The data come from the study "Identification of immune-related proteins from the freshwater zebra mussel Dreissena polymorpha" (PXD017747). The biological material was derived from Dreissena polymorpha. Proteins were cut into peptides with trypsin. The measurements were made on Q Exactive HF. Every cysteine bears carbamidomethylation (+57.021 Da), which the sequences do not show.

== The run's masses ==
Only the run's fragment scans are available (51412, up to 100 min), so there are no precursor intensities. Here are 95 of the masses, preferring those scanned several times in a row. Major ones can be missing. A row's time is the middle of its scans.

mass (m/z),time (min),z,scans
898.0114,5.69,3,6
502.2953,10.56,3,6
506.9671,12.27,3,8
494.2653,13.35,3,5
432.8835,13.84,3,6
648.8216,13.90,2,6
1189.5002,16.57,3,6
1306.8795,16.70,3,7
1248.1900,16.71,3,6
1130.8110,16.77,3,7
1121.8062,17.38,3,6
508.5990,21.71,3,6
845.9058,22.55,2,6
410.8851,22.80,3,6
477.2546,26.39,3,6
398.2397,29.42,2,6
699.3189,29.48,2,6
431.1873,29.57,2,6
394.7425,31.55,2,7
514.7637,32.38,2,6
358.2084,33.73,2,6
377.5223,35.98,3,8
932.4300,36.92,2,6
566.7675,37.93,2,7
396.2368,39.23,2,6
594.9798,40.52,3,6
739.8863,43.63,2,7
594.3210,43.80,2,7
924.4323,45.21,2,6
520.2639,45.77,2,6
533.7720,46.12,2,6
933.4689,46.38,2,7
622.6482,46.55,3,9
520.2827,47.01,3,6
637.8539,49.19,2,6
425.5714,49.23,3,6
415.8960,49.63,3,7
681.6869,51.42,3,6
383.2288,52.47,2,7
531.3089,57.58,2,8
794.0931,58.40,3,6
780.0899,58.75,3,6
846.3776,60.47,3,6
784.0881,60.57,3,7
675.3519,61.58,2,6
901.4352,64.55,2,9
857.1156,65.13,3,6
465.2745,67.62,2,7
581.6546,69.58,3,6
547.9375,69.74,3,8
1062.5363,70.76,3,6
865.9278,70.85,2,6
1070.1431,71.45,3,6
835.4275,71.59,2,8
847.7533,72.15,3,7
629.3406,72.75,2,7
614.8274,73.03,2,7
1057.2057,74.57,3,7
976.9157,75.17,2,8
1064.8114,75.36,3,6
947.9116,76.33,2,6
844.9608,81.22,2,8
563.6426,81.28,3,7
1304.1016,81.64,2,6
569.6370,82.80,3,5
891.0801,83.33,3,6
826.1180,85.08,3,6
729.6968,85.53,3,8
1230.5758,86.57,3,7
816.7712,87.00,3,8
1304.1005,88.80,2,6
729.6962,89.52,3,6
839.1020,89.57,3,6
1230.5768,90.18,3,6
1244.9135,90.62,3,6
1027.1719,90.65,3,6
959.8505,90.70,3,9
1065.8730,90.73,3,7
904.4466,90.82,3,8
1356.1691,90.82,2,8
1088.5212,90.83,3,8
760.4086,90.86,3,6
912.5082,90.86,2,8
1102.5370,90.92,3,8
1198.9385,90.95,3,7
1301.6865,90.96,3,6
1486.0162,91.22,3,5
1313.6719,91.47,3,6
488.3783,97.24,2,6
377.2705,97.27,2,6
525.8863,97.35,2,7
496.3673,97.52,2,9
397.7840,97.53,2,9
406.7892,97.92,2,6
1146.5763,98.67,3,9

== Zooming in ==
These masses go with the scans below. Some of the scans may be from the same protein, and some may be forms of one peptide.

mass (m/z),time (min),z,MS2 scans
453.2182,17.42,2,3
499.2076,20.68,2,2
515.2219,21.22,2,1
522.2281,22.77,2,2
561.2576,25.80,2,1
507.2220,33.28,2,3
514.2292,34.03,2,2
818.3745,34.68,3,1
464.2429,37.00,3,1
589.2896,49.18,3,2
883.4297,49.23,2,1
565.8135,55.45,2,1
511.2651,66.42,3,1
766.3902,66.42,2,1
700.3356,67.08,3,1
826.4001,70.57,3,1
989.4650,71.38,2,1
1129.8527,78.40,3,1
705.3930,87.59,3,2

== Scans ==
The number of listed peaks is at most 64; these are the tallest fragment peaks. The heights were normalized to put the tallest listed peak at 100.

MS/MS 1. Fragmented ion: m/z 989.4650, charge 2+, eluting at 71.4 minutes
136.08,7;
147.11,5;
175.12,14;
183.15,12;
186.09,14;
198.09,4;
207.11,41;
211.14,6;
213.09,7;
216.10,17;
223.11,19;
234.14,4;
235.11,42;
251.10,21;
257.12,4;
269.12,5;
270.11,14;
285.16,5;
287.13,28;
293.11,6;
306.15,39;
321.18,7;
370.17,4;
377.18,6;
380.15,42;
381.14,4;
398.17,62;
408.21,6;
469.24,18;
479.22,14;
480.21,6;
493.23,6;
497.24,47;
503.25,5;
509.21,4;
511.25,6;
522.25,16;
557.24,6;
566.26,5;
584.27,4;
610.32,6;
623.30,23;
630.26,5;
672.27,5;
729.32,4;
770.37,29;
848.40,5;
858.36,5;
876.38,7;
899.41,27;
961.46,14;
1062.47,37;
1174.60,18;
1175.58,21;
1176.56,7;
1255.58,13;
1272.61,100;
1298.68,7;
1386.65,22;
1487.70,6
Possible identities:
1. SFAANTNPLYEFTNSSSK 0.99
Fragment assignments:
immonium Y: 136.08
y1: 147.11
PL-CO internal: 183.15
AN internal: 186.09
NT-H2O internal: 198.09
a2: 207.11
PL internal: 211.14
NT internal: 216.10
y2: 234.14
b2: 235.11
AAN internal: 257.12
ANT-H2O internal: 269.12
ANT internal: 287.13
YE internal: 293.11
b3: 306.15
y3: 321.18
b4: 377.18
y4: 408.21
PLYE internal: 503.25
y5: 522.25
y6: 623.30
y7: 770.37
y8: 899.41
y9: 1062.47
y11-NH3: 1255.58
y11: 1272.61
y12: 1386.65
y13: 1487.70

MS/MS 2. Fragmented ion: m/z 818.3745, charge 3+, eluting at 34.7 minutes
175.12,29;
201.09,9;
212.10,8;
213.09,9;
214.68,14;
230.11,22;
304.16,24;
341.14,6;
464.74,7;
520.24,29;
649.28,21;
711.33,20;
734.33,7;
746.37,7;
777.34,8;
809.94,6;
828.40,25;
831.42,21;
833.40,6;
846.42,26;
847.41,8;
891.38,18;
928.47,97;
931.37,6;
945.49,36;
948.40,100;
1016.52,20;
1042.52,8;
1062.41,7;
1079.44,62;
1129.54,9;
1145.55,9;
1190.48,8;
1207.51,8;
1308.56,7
Possible identities:
1. KSVAETETVAETQMGNQESEER 0.99
Fragment assignments:
y1: 175.12
AE internal: 201.09
TQ-H2O internal: 212.10
TQ internal: 230.11
y2: 304.16
b9-NH3++: 464.74
y4: 520.24
y5: 649.28
y6: 777.34
b8-H2O: 828.40
b8: 846.42
y7: 891.38
b9-NH3: 928.47
y8-NH3: 931.37
b9: 945.49
y8: 948.40
b10: 1016.52
y9-NH3: 1062.41
y9: 1079.44
b11: 1145.55
y10-NH3: 1190.48
y10: 1207.51
y11: 1308.56

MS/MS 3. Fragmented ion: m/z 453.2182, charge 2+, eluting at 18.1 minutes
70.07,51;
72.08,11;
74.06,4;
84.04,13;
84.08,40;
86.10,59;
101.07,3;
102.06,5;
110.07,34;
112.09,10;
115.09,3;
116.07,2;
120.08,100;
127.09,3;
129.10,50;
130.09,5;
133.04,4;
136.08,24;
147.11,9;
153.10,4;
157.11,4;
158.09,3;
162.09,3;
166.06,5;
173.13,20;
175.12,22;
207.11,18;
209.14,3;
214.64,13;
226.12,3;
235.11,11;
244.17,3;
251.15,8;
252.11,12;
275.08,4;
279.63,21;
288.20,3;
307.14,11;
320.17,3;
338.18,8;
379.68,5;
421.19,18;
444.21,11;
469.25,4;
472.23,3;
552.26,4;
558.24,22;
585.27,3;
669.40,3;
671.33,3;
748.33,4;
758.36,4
Possible identities:
1. FSIHNCK 0.99
Fragment assignments:
immonium K-NH3: 84.08
immonium L/I: 86.10
immonium H: 110.07
immonium F: 120.08
y1-H2O: 129.10
y1-NH3: 130.09
immonium C(cam): 133.04
y1: 147.11
a2: 207.11
b2: 235.11
IH internal: 251.15
HN internal: 252.11
NC internal: 275.08
y4++: 279.63
y2: 307.14
SIH-H2O internal: 320.17
SIH internal: 338.18
y6++: 379.68
y3: 421.19
parent-H2O++: 444.21
y4: 558.24
y5: 671.33
y6: 758.36

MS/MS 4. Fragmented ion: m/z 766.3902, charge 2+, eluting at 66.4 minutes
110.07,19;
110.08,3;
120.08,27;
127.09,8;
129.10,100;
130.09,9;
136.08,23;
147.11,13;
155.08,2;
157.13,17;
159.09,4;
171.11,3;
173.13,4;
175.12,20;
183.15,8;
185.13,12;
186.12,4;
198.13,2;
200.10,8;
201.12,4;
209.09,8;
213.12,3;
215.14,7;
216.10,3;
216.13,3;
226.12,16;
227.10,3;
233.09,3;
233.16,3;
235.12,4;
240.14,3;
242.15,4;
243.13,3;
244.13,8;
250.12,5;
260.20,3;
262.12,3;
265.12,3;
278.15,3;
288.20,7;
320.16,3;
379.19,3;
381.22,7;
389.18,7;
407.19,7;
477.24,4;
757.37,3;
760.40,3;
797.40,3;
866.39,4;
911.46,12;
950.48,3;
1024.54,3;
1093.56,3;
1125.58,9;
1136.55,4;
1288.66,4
Possible identities:
1. DKYTINEFNFIK 0.99
Fragment assignments:
immonium F: 120.08
y1-H2O: 129.10
y1-NH3: 130.09
immonium Y: 136.08
y1: 147.11
a2: 216.13
b2-H2O: 226.12
b2-NH3: 227.10
b2: 244.13
y2: 260.20
a3: 379.19
b3-H2O: 389.18
b3: 407.19
y7: 911.46
y8: 1024.54
y10: 1288.66

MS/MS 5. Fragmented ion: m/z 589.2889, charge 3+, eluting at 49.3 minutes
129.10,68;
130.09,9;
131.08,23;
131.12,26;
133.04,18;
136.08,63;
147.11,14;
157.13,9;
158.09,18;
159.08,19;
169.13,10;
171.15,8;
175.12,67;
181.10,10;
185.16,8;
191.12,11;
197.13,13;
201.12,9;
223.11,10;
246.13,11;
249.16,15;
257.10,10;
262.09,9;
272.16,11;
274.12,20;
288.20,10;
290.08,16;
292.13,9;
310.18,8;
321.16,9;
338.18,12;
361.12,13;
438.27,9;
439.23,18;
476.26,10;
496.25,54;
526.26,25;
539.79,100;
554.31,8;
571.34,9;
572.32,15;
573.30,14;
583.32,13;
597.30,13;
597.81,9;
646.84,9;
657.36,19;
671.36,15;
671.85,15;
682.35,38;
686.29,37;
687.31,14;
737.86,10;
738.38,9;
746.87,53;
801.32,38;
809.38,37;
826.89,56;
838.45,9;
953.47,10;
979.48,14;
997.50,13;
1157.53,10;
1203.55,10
Possible identities:
1. ICEAVDLRPTDYSAR 0.99
Fragment assignments:
SA-CO internal: 131.08
immonium C(cam): 133.04
immonium Y: 136.08
y1-NH3: 158.09
SA internal: 159.08
y1: 175.12
a2: 246.13
CE-CO internal: 262.09
b2: 274.12
CE internal: 290.08
CEA internal: 361.12
y4: 496.25
y9++: 539.79
y10++: 597.30
y11++: 646.84
y12++: 682.35
y13-H2O++: 737.86
y13++: 746.87
y7: 809.38
y14++: 826.89

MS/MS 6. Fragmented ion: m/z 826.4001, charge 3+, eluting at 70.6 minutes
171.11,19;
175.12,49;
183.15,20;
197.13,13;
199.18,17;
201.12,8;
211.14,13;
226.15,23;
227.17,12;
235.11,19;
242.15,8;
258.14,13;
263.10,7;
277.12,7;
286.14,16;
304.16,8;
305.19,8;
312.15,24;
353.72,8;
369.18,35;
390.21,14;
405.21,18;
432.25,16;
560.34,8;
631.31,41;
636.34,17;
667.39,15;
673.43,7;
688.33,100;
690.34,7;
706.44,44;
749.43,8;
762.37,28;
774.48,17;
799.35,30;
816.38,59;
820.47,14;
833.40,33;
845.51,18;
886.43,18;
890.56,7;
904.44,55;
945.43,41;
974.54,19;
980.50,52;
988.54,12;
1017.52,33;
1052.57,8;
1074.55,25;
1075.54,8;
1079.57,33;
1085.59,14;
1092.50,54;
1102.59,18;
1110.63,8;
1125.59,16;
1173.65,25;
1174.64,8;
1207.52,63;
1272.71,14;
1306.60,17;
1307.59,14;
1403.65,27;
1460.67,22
Possible identities:
1. KEEFEVAAIGPVDFEQGPETER 0.99
Fragment assignments:
VA internal: 171.11
y1: 175.12
PV internal: 197.13
DF-CO internal: 235.11
VAA internal: 242.15
b2: 258.14
DF internal: 263.10
EF internal: 277.12
y2: 304.16
PVD internal: 312.15
b3-H2O: 369.18
y3: 405.21
y5: 631.31
y6: 688.33
b6: 762.37
y7-NH3: 799.35
y7: 816.38
b7: 833.40
b8-H2O: 886.43
b8: 904.44
y8: 945.43
b9: 1017.52
b10: 1074.55
y9: 1092.50
y10: 1207.52
y11: 1306.60
y12: 1403.65
y13: 1460.67

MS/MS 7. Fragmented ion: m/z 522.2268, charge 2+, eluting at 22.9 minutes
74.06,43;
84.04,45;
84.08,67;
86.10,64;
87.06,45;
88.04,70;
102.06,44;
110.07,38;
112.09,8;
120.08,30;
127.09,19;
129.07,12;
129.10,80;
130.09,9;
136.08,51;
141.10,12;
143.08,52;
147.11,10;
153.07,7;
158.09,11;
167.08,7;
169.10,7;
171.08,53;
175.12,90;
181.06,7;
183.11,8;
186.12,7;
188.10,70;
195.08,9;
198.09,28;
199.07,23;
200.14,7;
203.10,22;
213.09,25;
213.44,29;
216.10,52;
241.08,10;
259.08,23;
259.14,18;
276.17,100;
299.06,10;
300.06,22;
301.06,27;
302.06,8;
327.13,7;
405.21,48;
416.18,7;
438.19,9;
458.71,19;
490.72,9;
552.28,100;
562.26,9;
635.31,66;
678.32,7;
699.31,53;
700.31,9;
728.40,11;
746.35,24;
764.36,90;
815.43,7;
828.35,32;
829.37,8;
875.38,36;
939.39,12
Possible identities:
1. NTEM[Oxidation]FETR 0.99
Fragment assignments:
immonium T: 74.06
immonium E-H2O: 84.04
a1: 87.06
immonium E: 102.06
immonium R-NH3: 112.09
immonium F: 120.08
y1-NH3: 158.09
y1: 175.12
a2: 188.10
b2-H2O: 198.09
b2-NH3: 199.07
b2: 216.10
y2-NH3: 259.14
y2: 276.17
b3-H2O: 327.13
y3: 405.21
y4: 552.28
y5-CH4SO: 635.31
y5: 699.31
y6-CH4SO: 764.36
y6: 828.35

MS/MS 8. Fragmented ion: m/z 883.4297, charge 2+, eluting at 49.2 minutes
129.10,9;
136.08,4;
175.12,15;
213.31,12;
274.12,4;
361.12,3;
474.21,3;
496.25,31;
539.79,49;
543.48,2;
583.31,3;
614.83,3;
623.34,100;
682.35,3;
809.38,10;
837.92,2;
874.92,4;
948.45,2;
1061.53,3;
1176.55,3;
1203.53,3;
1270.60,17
Same neutral mass as scan 5, in a different charge state and at about the same time. Recurring here: that scan's b2, y1, y4, y7, y9++ and y12++.
Possible identities:
1. ICEAVDLRPTDYSAR 0.99
Fragment assignments:
immonium Y: 136.08
y1: 175.12
b2: 274.12
CEA internal: 361.12
b4: 474.21
y4: 496.25
y9++: 539.79
y12++: 682.35
y7: 809.38
parent-NH3++: 874.92
y8-NH3: 948.45
y9-NH3: 1061.53
b11: 1270.60

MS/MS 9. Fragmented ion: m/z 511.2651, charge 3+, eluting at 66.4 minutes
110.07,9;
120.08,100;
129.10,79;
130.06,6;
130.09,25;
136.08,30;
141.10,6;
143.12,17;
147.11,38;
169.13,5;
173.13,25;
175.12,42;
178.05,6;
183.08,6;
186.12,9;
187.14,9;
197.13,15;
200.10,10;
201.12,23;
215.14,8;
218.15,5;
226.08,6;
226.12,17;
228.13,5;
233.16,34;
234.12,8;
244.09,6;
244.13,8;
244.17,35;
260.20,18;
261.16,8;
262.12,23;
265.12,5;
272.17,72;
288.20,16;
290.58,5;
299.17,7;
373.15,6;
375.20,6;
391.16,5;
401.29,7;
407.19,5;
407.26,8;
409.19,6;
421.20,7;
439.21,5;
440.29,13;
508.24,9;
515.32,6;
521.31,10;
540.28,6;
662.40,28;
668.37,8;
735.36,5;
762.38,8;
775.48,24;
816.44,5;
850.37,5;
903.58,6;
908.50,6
Same neutral mass as scan 4, in a different charge state and at about the same time. Recurring here: scan 4's b2, b3, y1 and y2.
Possible identities:
1. DKYTINEFNFIK 0.99
Fragment assignments:
immonium F: 120.08
y1-H2O: 129.10
y1-NH3: 130.09
immonium Y: 136.08
y1: 147.11
b2-H2O: 226.12
b2: 244.13
y2: 260.20
y4++: 261.16
NFI internal: 375.20
b3: 407.19
y3: 407.26
FNF internal: 409.19
b4: 508.24
y4: 521.31
y5: 668.37
b6: 735.36

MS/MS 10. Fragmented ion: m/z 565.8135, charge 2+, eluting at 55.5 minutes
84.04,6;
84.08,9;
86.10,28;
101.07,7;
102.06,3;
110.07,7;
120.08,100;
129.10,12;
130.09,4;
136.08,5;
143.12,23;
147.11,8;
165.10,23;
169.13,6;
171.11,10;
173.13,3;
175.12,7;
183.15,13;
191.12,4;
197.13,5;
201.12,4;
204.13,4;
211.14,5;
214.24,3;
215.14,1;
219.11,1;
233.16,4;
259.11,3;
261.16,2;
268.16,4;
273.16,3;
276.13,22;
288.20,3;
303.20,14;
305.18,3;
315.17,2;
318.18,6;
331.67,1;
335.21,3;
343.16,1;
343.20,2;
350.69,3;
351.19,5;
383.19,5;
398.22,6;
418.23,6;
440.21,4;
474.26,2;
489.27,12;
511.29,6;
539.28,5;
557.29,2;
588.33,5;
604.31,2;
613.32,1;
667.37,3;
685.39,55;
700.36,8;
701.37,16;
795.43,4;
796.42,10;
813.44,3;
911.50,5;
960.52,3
Possible identities:
1. GLFQPVADGVK 0.99
Fragment assignments:
immonium Q-NH3: 84.04
immonium K-NH3: 84.08
immonium L/I: 86.10
immonium Q: 101.07
immonium F: 120.08
y1-H2O: 129.10
y1-NH3: 130.09
a2: 143.12
y1: 147.11
PV-CO internal: 169.13
b2: 171.11
PV internal: 197.13
LF-CO internal: 233.16
LF internal: 261.16
PVA internal: 268.16
FQ internal: 276.13
y3: 303.20
b3: 318.18
VADG internal: 343.16
y7++: 343.20
PVAD internal: 383.19
y8-H2O++: 398.22
y4: 418.23
PVADG internal: 440.21
y5: 489.27
PVADGV internal: 539.28
parent-NH3++: 557.29
y6: 588.33
y7-H2O: 667.37
y7: 685.39
y8-H2O: 795.43
y8-NH3: 796.42
y8: 813.44
y9: 960.52

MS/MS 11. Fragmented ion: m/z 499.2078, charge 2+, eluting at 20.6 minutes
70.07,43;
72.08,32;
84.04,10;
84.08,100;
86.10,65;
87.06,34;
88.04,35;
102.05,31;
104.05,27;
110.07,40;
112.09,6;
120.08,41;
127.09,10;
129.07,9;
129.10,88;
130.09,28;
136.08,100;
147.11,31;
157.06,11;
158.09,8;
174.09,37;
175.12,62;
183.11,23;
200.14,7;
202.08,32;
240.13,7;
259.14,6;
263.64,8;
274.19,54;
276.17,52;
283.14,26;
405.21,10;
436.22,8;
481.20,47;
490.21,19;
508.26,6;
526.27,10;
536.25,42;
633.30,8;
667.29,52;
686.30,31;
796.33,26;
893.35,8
Possible identities:
1. NSEMMETR 0.99
Fragment assignments:
immonium E-H2O: 84.04
a1: 87.06
immonium E: 102.05
immonium M: 104.05
immonium R-NH3: 112.09
y1-NH3: 158.09
a2: 174.09
y1: 175.12
b2: 202.08
y2-NH3: 259.14
y2: 276.17
y3: 405.21
y4: 536.25
y5: 667.29
y6: 796.33

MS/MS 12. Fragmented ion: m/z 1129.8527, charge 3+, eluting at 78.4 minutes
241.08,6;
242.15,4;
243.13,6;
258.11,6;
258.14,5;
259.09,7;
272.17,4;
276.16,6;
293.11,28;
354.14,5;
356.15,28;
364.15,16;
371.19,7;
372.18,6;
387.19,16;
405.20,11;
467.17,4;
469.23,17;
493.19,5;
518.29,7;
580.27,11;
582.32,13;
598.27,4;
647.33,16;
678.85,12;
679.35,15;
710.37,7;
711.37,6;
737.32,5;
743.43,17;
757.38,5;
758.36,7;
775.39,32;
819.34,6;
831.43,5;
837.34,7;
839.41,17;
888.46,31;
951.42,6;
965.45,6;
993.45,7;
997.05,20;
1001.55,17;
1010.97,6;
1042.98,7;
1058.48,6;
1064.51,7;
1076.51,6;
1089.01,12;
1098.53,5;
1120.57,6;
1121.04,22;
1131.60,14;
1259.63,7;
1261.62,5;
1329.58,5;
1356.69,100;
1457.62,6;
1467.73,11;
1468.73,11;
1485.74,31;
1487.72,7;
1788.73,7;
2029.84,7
Possible identities:
1. AEYETQDAEKYEDTNIEPEELIQEIEEK via the M+2 peak 0.95
Fragment assignments:
EE-H2O internal: 241.08
IQ internal: 242.15
IE internal: 243.13
QE internal: 258.11
y2-H2O: 258.14
EE internal: 259.09
y2: 276.16
EY internal: 293.11
EPE internal: 356.15
b3: 364.15
IQE internal: 371.19
EEL internal: 372.18
y3-H2O: 387.19
y3: 405.20
IEPE internal: 469.23
b4: 493.19
y4: 518.29
PEELI internal: 582.32
y5: 647.33
y11++: 678.85
y11++ iso1: 679.35
PEELIQ internal: 710.37
y6-H2O: 757.38
y6-NH3: 758.36
y6: 775.39
b7: 837.34
y7: 888.46
y8: 1001.55
y10: 1259.63
y11: 1356.69
b12: 1457.62
y12-H2O: 1467.73
y12-NH3: 1468.73
y12: 1485.74
b17: 2029.84

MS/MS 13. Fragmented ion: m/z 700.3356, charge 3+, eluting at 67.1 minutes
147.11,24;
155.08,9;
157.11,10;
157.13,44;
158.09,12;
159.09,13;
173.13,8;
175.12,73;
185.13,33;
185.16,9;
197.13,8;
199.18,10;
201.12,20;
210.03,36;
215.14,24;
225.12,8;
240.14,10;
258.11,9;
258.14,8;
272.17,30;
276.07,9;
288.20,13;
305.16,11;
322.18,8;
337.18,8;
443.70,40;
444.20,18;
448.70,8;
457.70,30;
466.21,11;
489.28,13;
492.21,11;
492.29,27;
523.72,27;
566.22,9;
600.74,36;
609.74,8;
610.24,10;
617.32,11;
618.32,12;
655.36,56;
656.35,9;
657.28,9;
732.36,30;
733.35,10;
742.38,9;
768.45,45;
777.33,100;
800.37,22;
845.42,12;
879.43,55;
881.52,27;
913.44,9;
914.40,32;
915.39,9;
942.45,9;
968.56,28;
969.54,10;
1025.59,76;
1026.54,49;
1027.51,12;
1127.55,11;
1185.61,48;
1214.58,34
Possible identities:
1. RPTFCDHCGSLLYGLFR 0.99
Fragment assignments:
y1-H2O: 157.11
y1-NH3: 158.09
SL-CO internal: 173.13
y1: 175.12
SL internal: 201.12
CD internal: 276.07
y2-NH3: 305.16
y2: 322.18
b7-H2O++: 448.70
b7++: 457.70
y4: 492.29
b9++: 566.22
b10-H2O++: 600.74
b10++: 609.74
b10++ iso1: 610.24
y5: 655.36
b11-H2O++: 657.28
y6: 768.45
b6: 777.33
y7: 881.52
b7: 914.40
y8: 968.56
y9: 1025.59
y10: 1185.61

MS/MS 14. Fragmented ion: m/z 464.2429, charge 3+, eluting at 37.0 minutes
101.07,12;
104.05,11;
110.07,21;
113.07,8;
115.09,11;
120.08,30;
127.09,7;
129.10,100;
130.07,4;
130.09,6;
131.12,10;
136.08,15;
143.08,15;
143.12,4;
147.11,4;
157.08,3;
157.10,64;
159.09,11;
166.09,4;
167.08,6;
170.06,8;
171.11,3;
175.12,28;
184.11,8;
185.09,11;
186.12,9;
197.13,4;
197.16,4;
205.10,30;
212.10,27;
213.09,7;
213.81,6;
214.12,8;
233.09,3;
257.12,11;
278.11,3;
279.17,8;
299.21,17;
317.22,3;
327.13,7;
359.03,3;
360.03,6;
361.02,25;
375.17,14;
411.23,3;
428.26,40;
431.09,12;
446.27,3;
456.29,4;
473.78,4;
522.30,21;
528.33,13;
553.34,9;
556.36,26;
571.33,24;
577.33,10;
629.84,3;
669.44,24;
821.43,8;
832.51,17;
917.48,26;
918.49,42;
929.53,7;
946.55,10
Possible identities:
1. TMDPNYIKPVGR 0.99
Fragment assignments:
immonium M: 104.05
immonium Y: 136.08
y1: 175.12
a2: 205.10
b2: 233.09
DPN internal: 327.13
PNY internal: 375.17
y4-NH3: 411.23
y4: 428.26
y8++: 473.78
y9++: 522.30
y5: 556.36
y6: 669.44
y7: 832.51
y8-NH3: 929.53
y8: 946.55

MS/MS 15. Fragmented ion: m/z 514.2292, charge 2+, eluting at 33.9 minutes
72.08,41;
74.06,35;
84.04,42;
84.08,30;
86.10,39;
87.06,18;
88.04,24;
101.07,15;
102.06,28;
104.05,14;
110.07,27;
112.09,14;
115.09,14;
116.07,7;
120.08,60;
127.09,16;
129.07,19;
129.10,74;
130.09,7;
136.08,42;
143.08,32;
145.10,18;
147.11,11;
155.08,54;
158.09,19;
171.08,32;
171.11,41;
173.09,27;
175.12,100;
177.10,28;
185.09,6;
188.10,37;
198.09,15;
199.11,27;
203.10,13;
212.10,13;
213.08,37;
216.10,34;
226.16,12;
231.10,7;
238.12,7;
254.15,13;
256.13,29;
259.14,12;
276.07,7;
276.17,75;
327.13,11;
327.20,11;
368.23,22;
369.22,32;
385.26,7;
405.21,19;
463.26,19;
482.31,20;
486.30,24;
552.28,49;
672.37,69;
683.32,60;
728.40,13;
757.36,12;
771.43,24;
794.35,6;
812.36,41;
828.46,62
Compared with scan 7, this peptide measures about 16.00 Da lighter. Shared peaks include that scan's b2, y1, y2, y3 and y4. Shifted by that mass: that scan's y5 to 683.32, y6 to 812.36.
Possible identities:
1. NTEMFETR 0.99
Fragment assignments:
immonium T: 74.06
immonium E-H2O: 84.04
a1: 87.06
immonium E: 102.06
immonium M: 104.05
immonium R-NH3: 112.09
immonium F: 120.08
y1-NH3: 158.09
y1: 175.12
a2: 188.10
b2-H2O: 198.09
b2: 216.10
y2-NH3: 259.14
y2: 276.17
b3-H2O: 327.13
y3: 405.21
y4: 552.28
y5: 683.32
y6-H2O: 794.35
y6: 812.36
Likely interfering peptide: TPGVGETPIR [z=2] - b2 199.11, b3 256.13, y3 385.26, y4 486.30, y6 672.37, y7 771.43, y8 828.46

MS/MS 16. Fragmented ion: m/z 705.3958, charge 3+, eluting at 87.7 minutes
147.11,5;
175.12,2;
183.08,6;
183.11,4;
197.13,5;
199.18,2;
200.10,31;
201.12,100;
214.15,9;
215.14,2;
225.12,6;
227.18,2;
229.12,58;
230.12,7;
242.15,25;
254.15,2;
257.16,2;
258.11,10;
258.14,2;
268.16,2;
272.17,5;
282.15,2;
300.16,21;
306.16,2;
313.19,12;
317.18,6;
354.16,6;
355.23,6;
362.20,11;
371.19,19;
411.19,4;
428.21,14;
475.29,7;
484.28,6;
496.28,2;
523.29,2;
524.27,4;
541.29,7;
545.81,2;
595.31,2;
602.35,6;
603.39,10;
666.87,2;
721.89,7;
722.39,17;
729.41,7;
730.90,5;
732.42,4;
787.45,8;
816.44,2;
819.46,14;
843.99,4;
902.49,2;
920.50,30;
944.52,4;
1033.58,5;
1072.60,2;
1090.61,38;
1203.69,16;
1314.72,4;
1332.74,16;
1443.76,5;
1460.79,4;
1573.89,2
Possible identities:
1. DLAQILQELGITSEKLSQK 0.99
Fragment assignments:
y1: 147.11
IT-H2O internal: 197.13
IL-CO internal: 199.18
AQ internal: 200.10
a2: 201.12
QI-CO internal: 214.15
IT internal: 215.14
IL internal: 227.18
b2: 229.12
QI internal: 242.15
y2-H2O: 257.16
QE internal: 258.11
y2-NH3: 258.14
b3-H2O: 282.15
b3: 300.16
LAQ internal: 313.19
QIL internal: 355.23
y3: 362.20
LQE internal: 371.19
b4-NH3: 411.19
b4: 428.21
y4: 475.29
ILQE internal: 484.28
b5-H2O: 523.29
b5-NH3: 524.27
b5: 541.29
y10++: 545.81
y11++: 602.35
y5: 603.39
y12++: 666.87
y13-H2O++: 721.89
y13-NH3++: 722.39
y13++: 730.90
y6: 732.42
y14++: 787.45
y7: 819.46
y15++: 843.99
y8-H2O: 902.49
y8: 920.50
y9: 1033.58
y10-H2O: 1072.60
y10: 1090.61
y11: 1203.69
y12-H2O: 1314.72
y12: 1332.74
y13-NH3: 1443.76
y13: 1460.79
y14: 1573.89

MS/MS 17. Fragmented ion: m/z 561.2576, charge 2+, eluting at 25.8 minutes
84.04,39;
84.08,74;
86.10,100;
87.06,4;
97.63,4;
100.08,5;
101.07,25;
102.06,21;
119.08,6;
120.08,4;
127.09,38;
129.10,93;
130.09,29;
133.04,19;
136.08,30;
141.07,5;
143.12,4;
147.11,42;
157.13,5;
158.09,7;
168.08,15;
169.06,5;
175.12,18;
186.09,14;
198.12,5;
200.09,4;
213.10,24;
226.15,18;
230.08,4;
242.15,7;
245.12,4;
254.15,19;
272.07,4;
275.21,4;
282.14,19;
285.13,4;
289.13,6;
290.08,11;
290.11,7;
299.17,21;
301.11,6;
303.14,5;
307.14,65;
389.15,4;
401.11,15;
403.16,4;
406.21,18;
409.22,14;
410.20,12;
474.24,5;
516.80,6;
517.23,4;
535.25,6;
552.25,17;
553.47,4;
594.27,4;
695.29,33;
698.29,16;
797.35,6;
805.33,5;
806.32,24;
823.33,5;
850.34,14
Possible identities:
1. QGLQCEVCK 0.99
Fragment assignments:
immonium E-H2O: 84.04
immonium K-NH3: 84.08
immonium L/I: 86.10
a1: 101.07
immonium E: 102.06
y1-H2O: 129.10
y1-NH3: 130.09
immonium C(cam): 133.04
y1: 147.11
a2: 158.09
b2-H2O: 168.08
b2-NH3: 169.06
b2: 186.09
LQ internal: 242.15
CE-H2O internal: 272.07
b3-NH3: 282.14
y2-H2O: 289.13
CE internal: 290.08
y2-NH3: 290.11
b3: 299.17
y2: 307.14
CEV internal: 389.15
y3: 406.21
b4-H2O: 409.22
b4-NH3: 410.20
y4: 535.25
parent-H2O++: 552.25
y5: 695.29
b6-H2O: 698.29
b7-H2O: 797.35
y6-H2O: 805.33
y6-NH3: 806.32

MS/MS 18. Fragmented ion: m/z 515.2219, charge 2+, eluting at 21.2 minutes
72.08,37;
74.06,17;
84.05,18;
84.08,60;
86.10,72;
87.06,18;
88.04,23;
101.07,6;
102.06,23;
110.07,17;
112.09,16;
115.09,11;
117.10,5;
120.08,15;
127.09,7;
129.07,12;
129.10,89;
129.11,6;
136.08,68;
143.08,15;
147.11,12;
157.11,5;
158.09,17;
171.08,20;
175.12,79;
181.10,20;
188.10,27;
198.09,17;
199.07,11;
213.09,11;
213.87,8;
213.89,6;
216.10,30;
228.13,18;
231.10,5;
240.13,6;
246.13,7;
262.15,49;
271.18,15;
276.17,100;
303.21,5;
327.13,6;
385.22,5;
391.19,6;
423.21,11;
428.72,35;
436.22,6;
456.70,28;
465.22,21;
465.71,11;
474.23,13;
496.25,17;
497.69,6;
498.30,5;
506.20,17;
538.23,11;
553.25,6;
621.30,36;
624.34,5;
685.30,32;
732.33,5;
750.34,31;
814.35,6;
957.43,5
Possible identities:
1. NTEFM[Oxidation]DTR 0.90
Fragment assignments:
immonium T: 74.06
immonium E-H2O: 84.05
a1: 87.06
immonium D: 88.04
immonium E: 102.06
immonium R-NH3: 112.09
immonium F: 120.08
immonium R: 129.11
y1-H2O: 157.11
y1-NH3: 158.09
y1: 175.12
a2: 188.10
b2-H2O: 198.09
b2-NH3: 199.07
b2: 216.10
y2: 276.17
b3-H2O: 327.13
y3: 391.19
y4: 538.23
y5-CH4SO: 621.30
y5: 685.30
y6-CH4SO: 750.34

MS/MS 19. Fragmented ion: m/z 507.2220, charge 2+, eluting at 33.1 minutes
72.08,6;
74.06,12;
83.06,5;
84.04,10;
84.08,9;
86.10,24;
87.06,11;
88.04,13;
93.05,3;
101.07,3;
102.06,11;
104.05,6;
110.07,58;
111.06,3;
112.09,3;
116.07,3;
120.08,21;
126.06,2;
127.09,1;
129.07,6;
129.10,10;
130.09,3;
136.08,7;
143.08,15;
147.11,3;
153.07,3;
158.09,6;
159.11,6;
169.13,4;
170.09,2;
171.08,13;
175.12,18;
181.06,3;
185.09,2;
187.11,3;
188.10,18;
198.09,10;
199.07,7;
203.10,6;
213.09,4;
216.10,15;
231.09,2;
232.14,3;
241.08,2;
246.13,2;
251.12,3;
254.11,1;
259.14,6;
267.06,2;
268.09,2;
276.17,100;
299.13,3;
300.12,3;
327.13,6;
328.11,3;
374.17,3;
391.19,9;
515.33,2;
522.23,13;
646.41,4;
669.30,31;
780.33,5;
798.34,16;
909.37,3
Against scan 18, the neutral mass is about 16.00 Da lighter. The peaks in common include that scan's b2, y1, y2 and y3. Shifted by that mass: scan 18's y4 to 522.23, y5 to 669.30.
Possible identities:
1. NTEFMDTR 0.99
Fragment assignments:
immonium T: 74.06
immonium E-H2O: 84.04
a1: 87.06
immonium D: 88.04
immonium E: 102.06
immonium M: 104.05
immonium R-NH3: 112.09
immonium F: 120.08
y1-NH3: 158.09
y1: 175.12
a2: 188.10
b2-H2O: 198.09
b2-NH3: 199.07
b2: 216.10
y2-NH3: 259.14
y2: 276.17
b3-H2O: 327.13
b3-NH3: 328.11
y3-NH3: 374.17
y3: 391.19
y4: 522.23
y5: 669.30
y6-H2O: 780.33
y6: 798.34

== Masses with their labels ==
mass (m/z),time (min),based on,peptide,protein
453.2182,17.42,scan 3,FSIHNCK,Protein kinase C (A0A9D4L651)
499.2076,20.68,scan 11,NSEMMETR,Uncharacterized protein (A0A9D4N1L6)
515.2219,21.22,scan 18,NTEFM[Oxidation]DTR,Uncharacterized protein (A0A9D4N1L6)
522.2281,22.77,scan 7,NTEM[Oxidation]FETR,Uncharacterized protein (A0A9D4N1L6)
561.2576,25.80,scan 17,QGLQCEVCK,Protein kinase C (A0A9D4L651)
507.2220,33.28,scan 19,NTEFMDTR,Uncharacterized protein (A0A9D4N1L6)
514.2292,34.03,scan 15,NTEMFETR,Uncharacterized protein (A0A9D4N1L6)
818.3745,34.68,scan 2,KSVAETETVAETQMGNQESEER,Uncharacterized protein (A0A9D4N1L6)
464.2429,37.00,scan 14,TMDPNYIKPVGR,Beta-galactosidase (A0A9D4KPL6)
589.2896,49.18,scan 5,ICEAVDLRPTDYSAR,Protein kinase C (A0A9D4L651)
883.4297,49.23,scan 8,ICEAVDLRPTDYSAR,Protein kinase C (A0A9D4L651)
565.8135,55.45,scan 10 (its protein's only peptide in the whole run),GLFQPVADGVK,ND1 (rests on one peptide)
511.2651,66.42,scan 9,DKYTINEFNFIK,Protein kinase C (A0A9D4L651)
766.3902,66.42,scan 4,DKYTINEFNFIK,Protein kinase C (A0A9D4L651)
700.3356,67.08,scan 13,RPTFCDHCGSLLYGLFR,Protein kinase C (A0A9D4L651)
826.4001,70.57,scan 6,KEEFEVAAIGPVDFEQGPETER,Uncharacterized protein (A0A9D4N1L6)
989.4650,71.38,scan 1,SFAANTNPLYEFTNSSSK,Uncharacterized protein (A0A9D4N1L6)
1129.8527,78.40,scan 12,AEYETQDAEKYEDTNIEPEELIQEIEEK via the M+2 peak,Uncharacterized protein (A0A9D4N1L6)
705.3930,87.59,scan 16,DLAQILQELGITSEKLSQK,Protein kinase C (A0A9D4L651)

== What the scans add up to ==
- Scans 1, 2, 6, 7, 11, 12, 15, 18 and 19: 7 peptides of Uncharacterized protein (DPMN_012013, A0A9D4N1L6). These scans cover residues 55-72, 152-175, 246-267 and 421-470 of its 496 residues.
- Scans 3, 4, 5, 8, 9, 13, 16 and 17: 6 peptides of Protein kinase C (DPMN_093757, A0A9D4L651). These scans cover residues 12-26, 245-277, 298-316 and 379-390 of its 729 residues.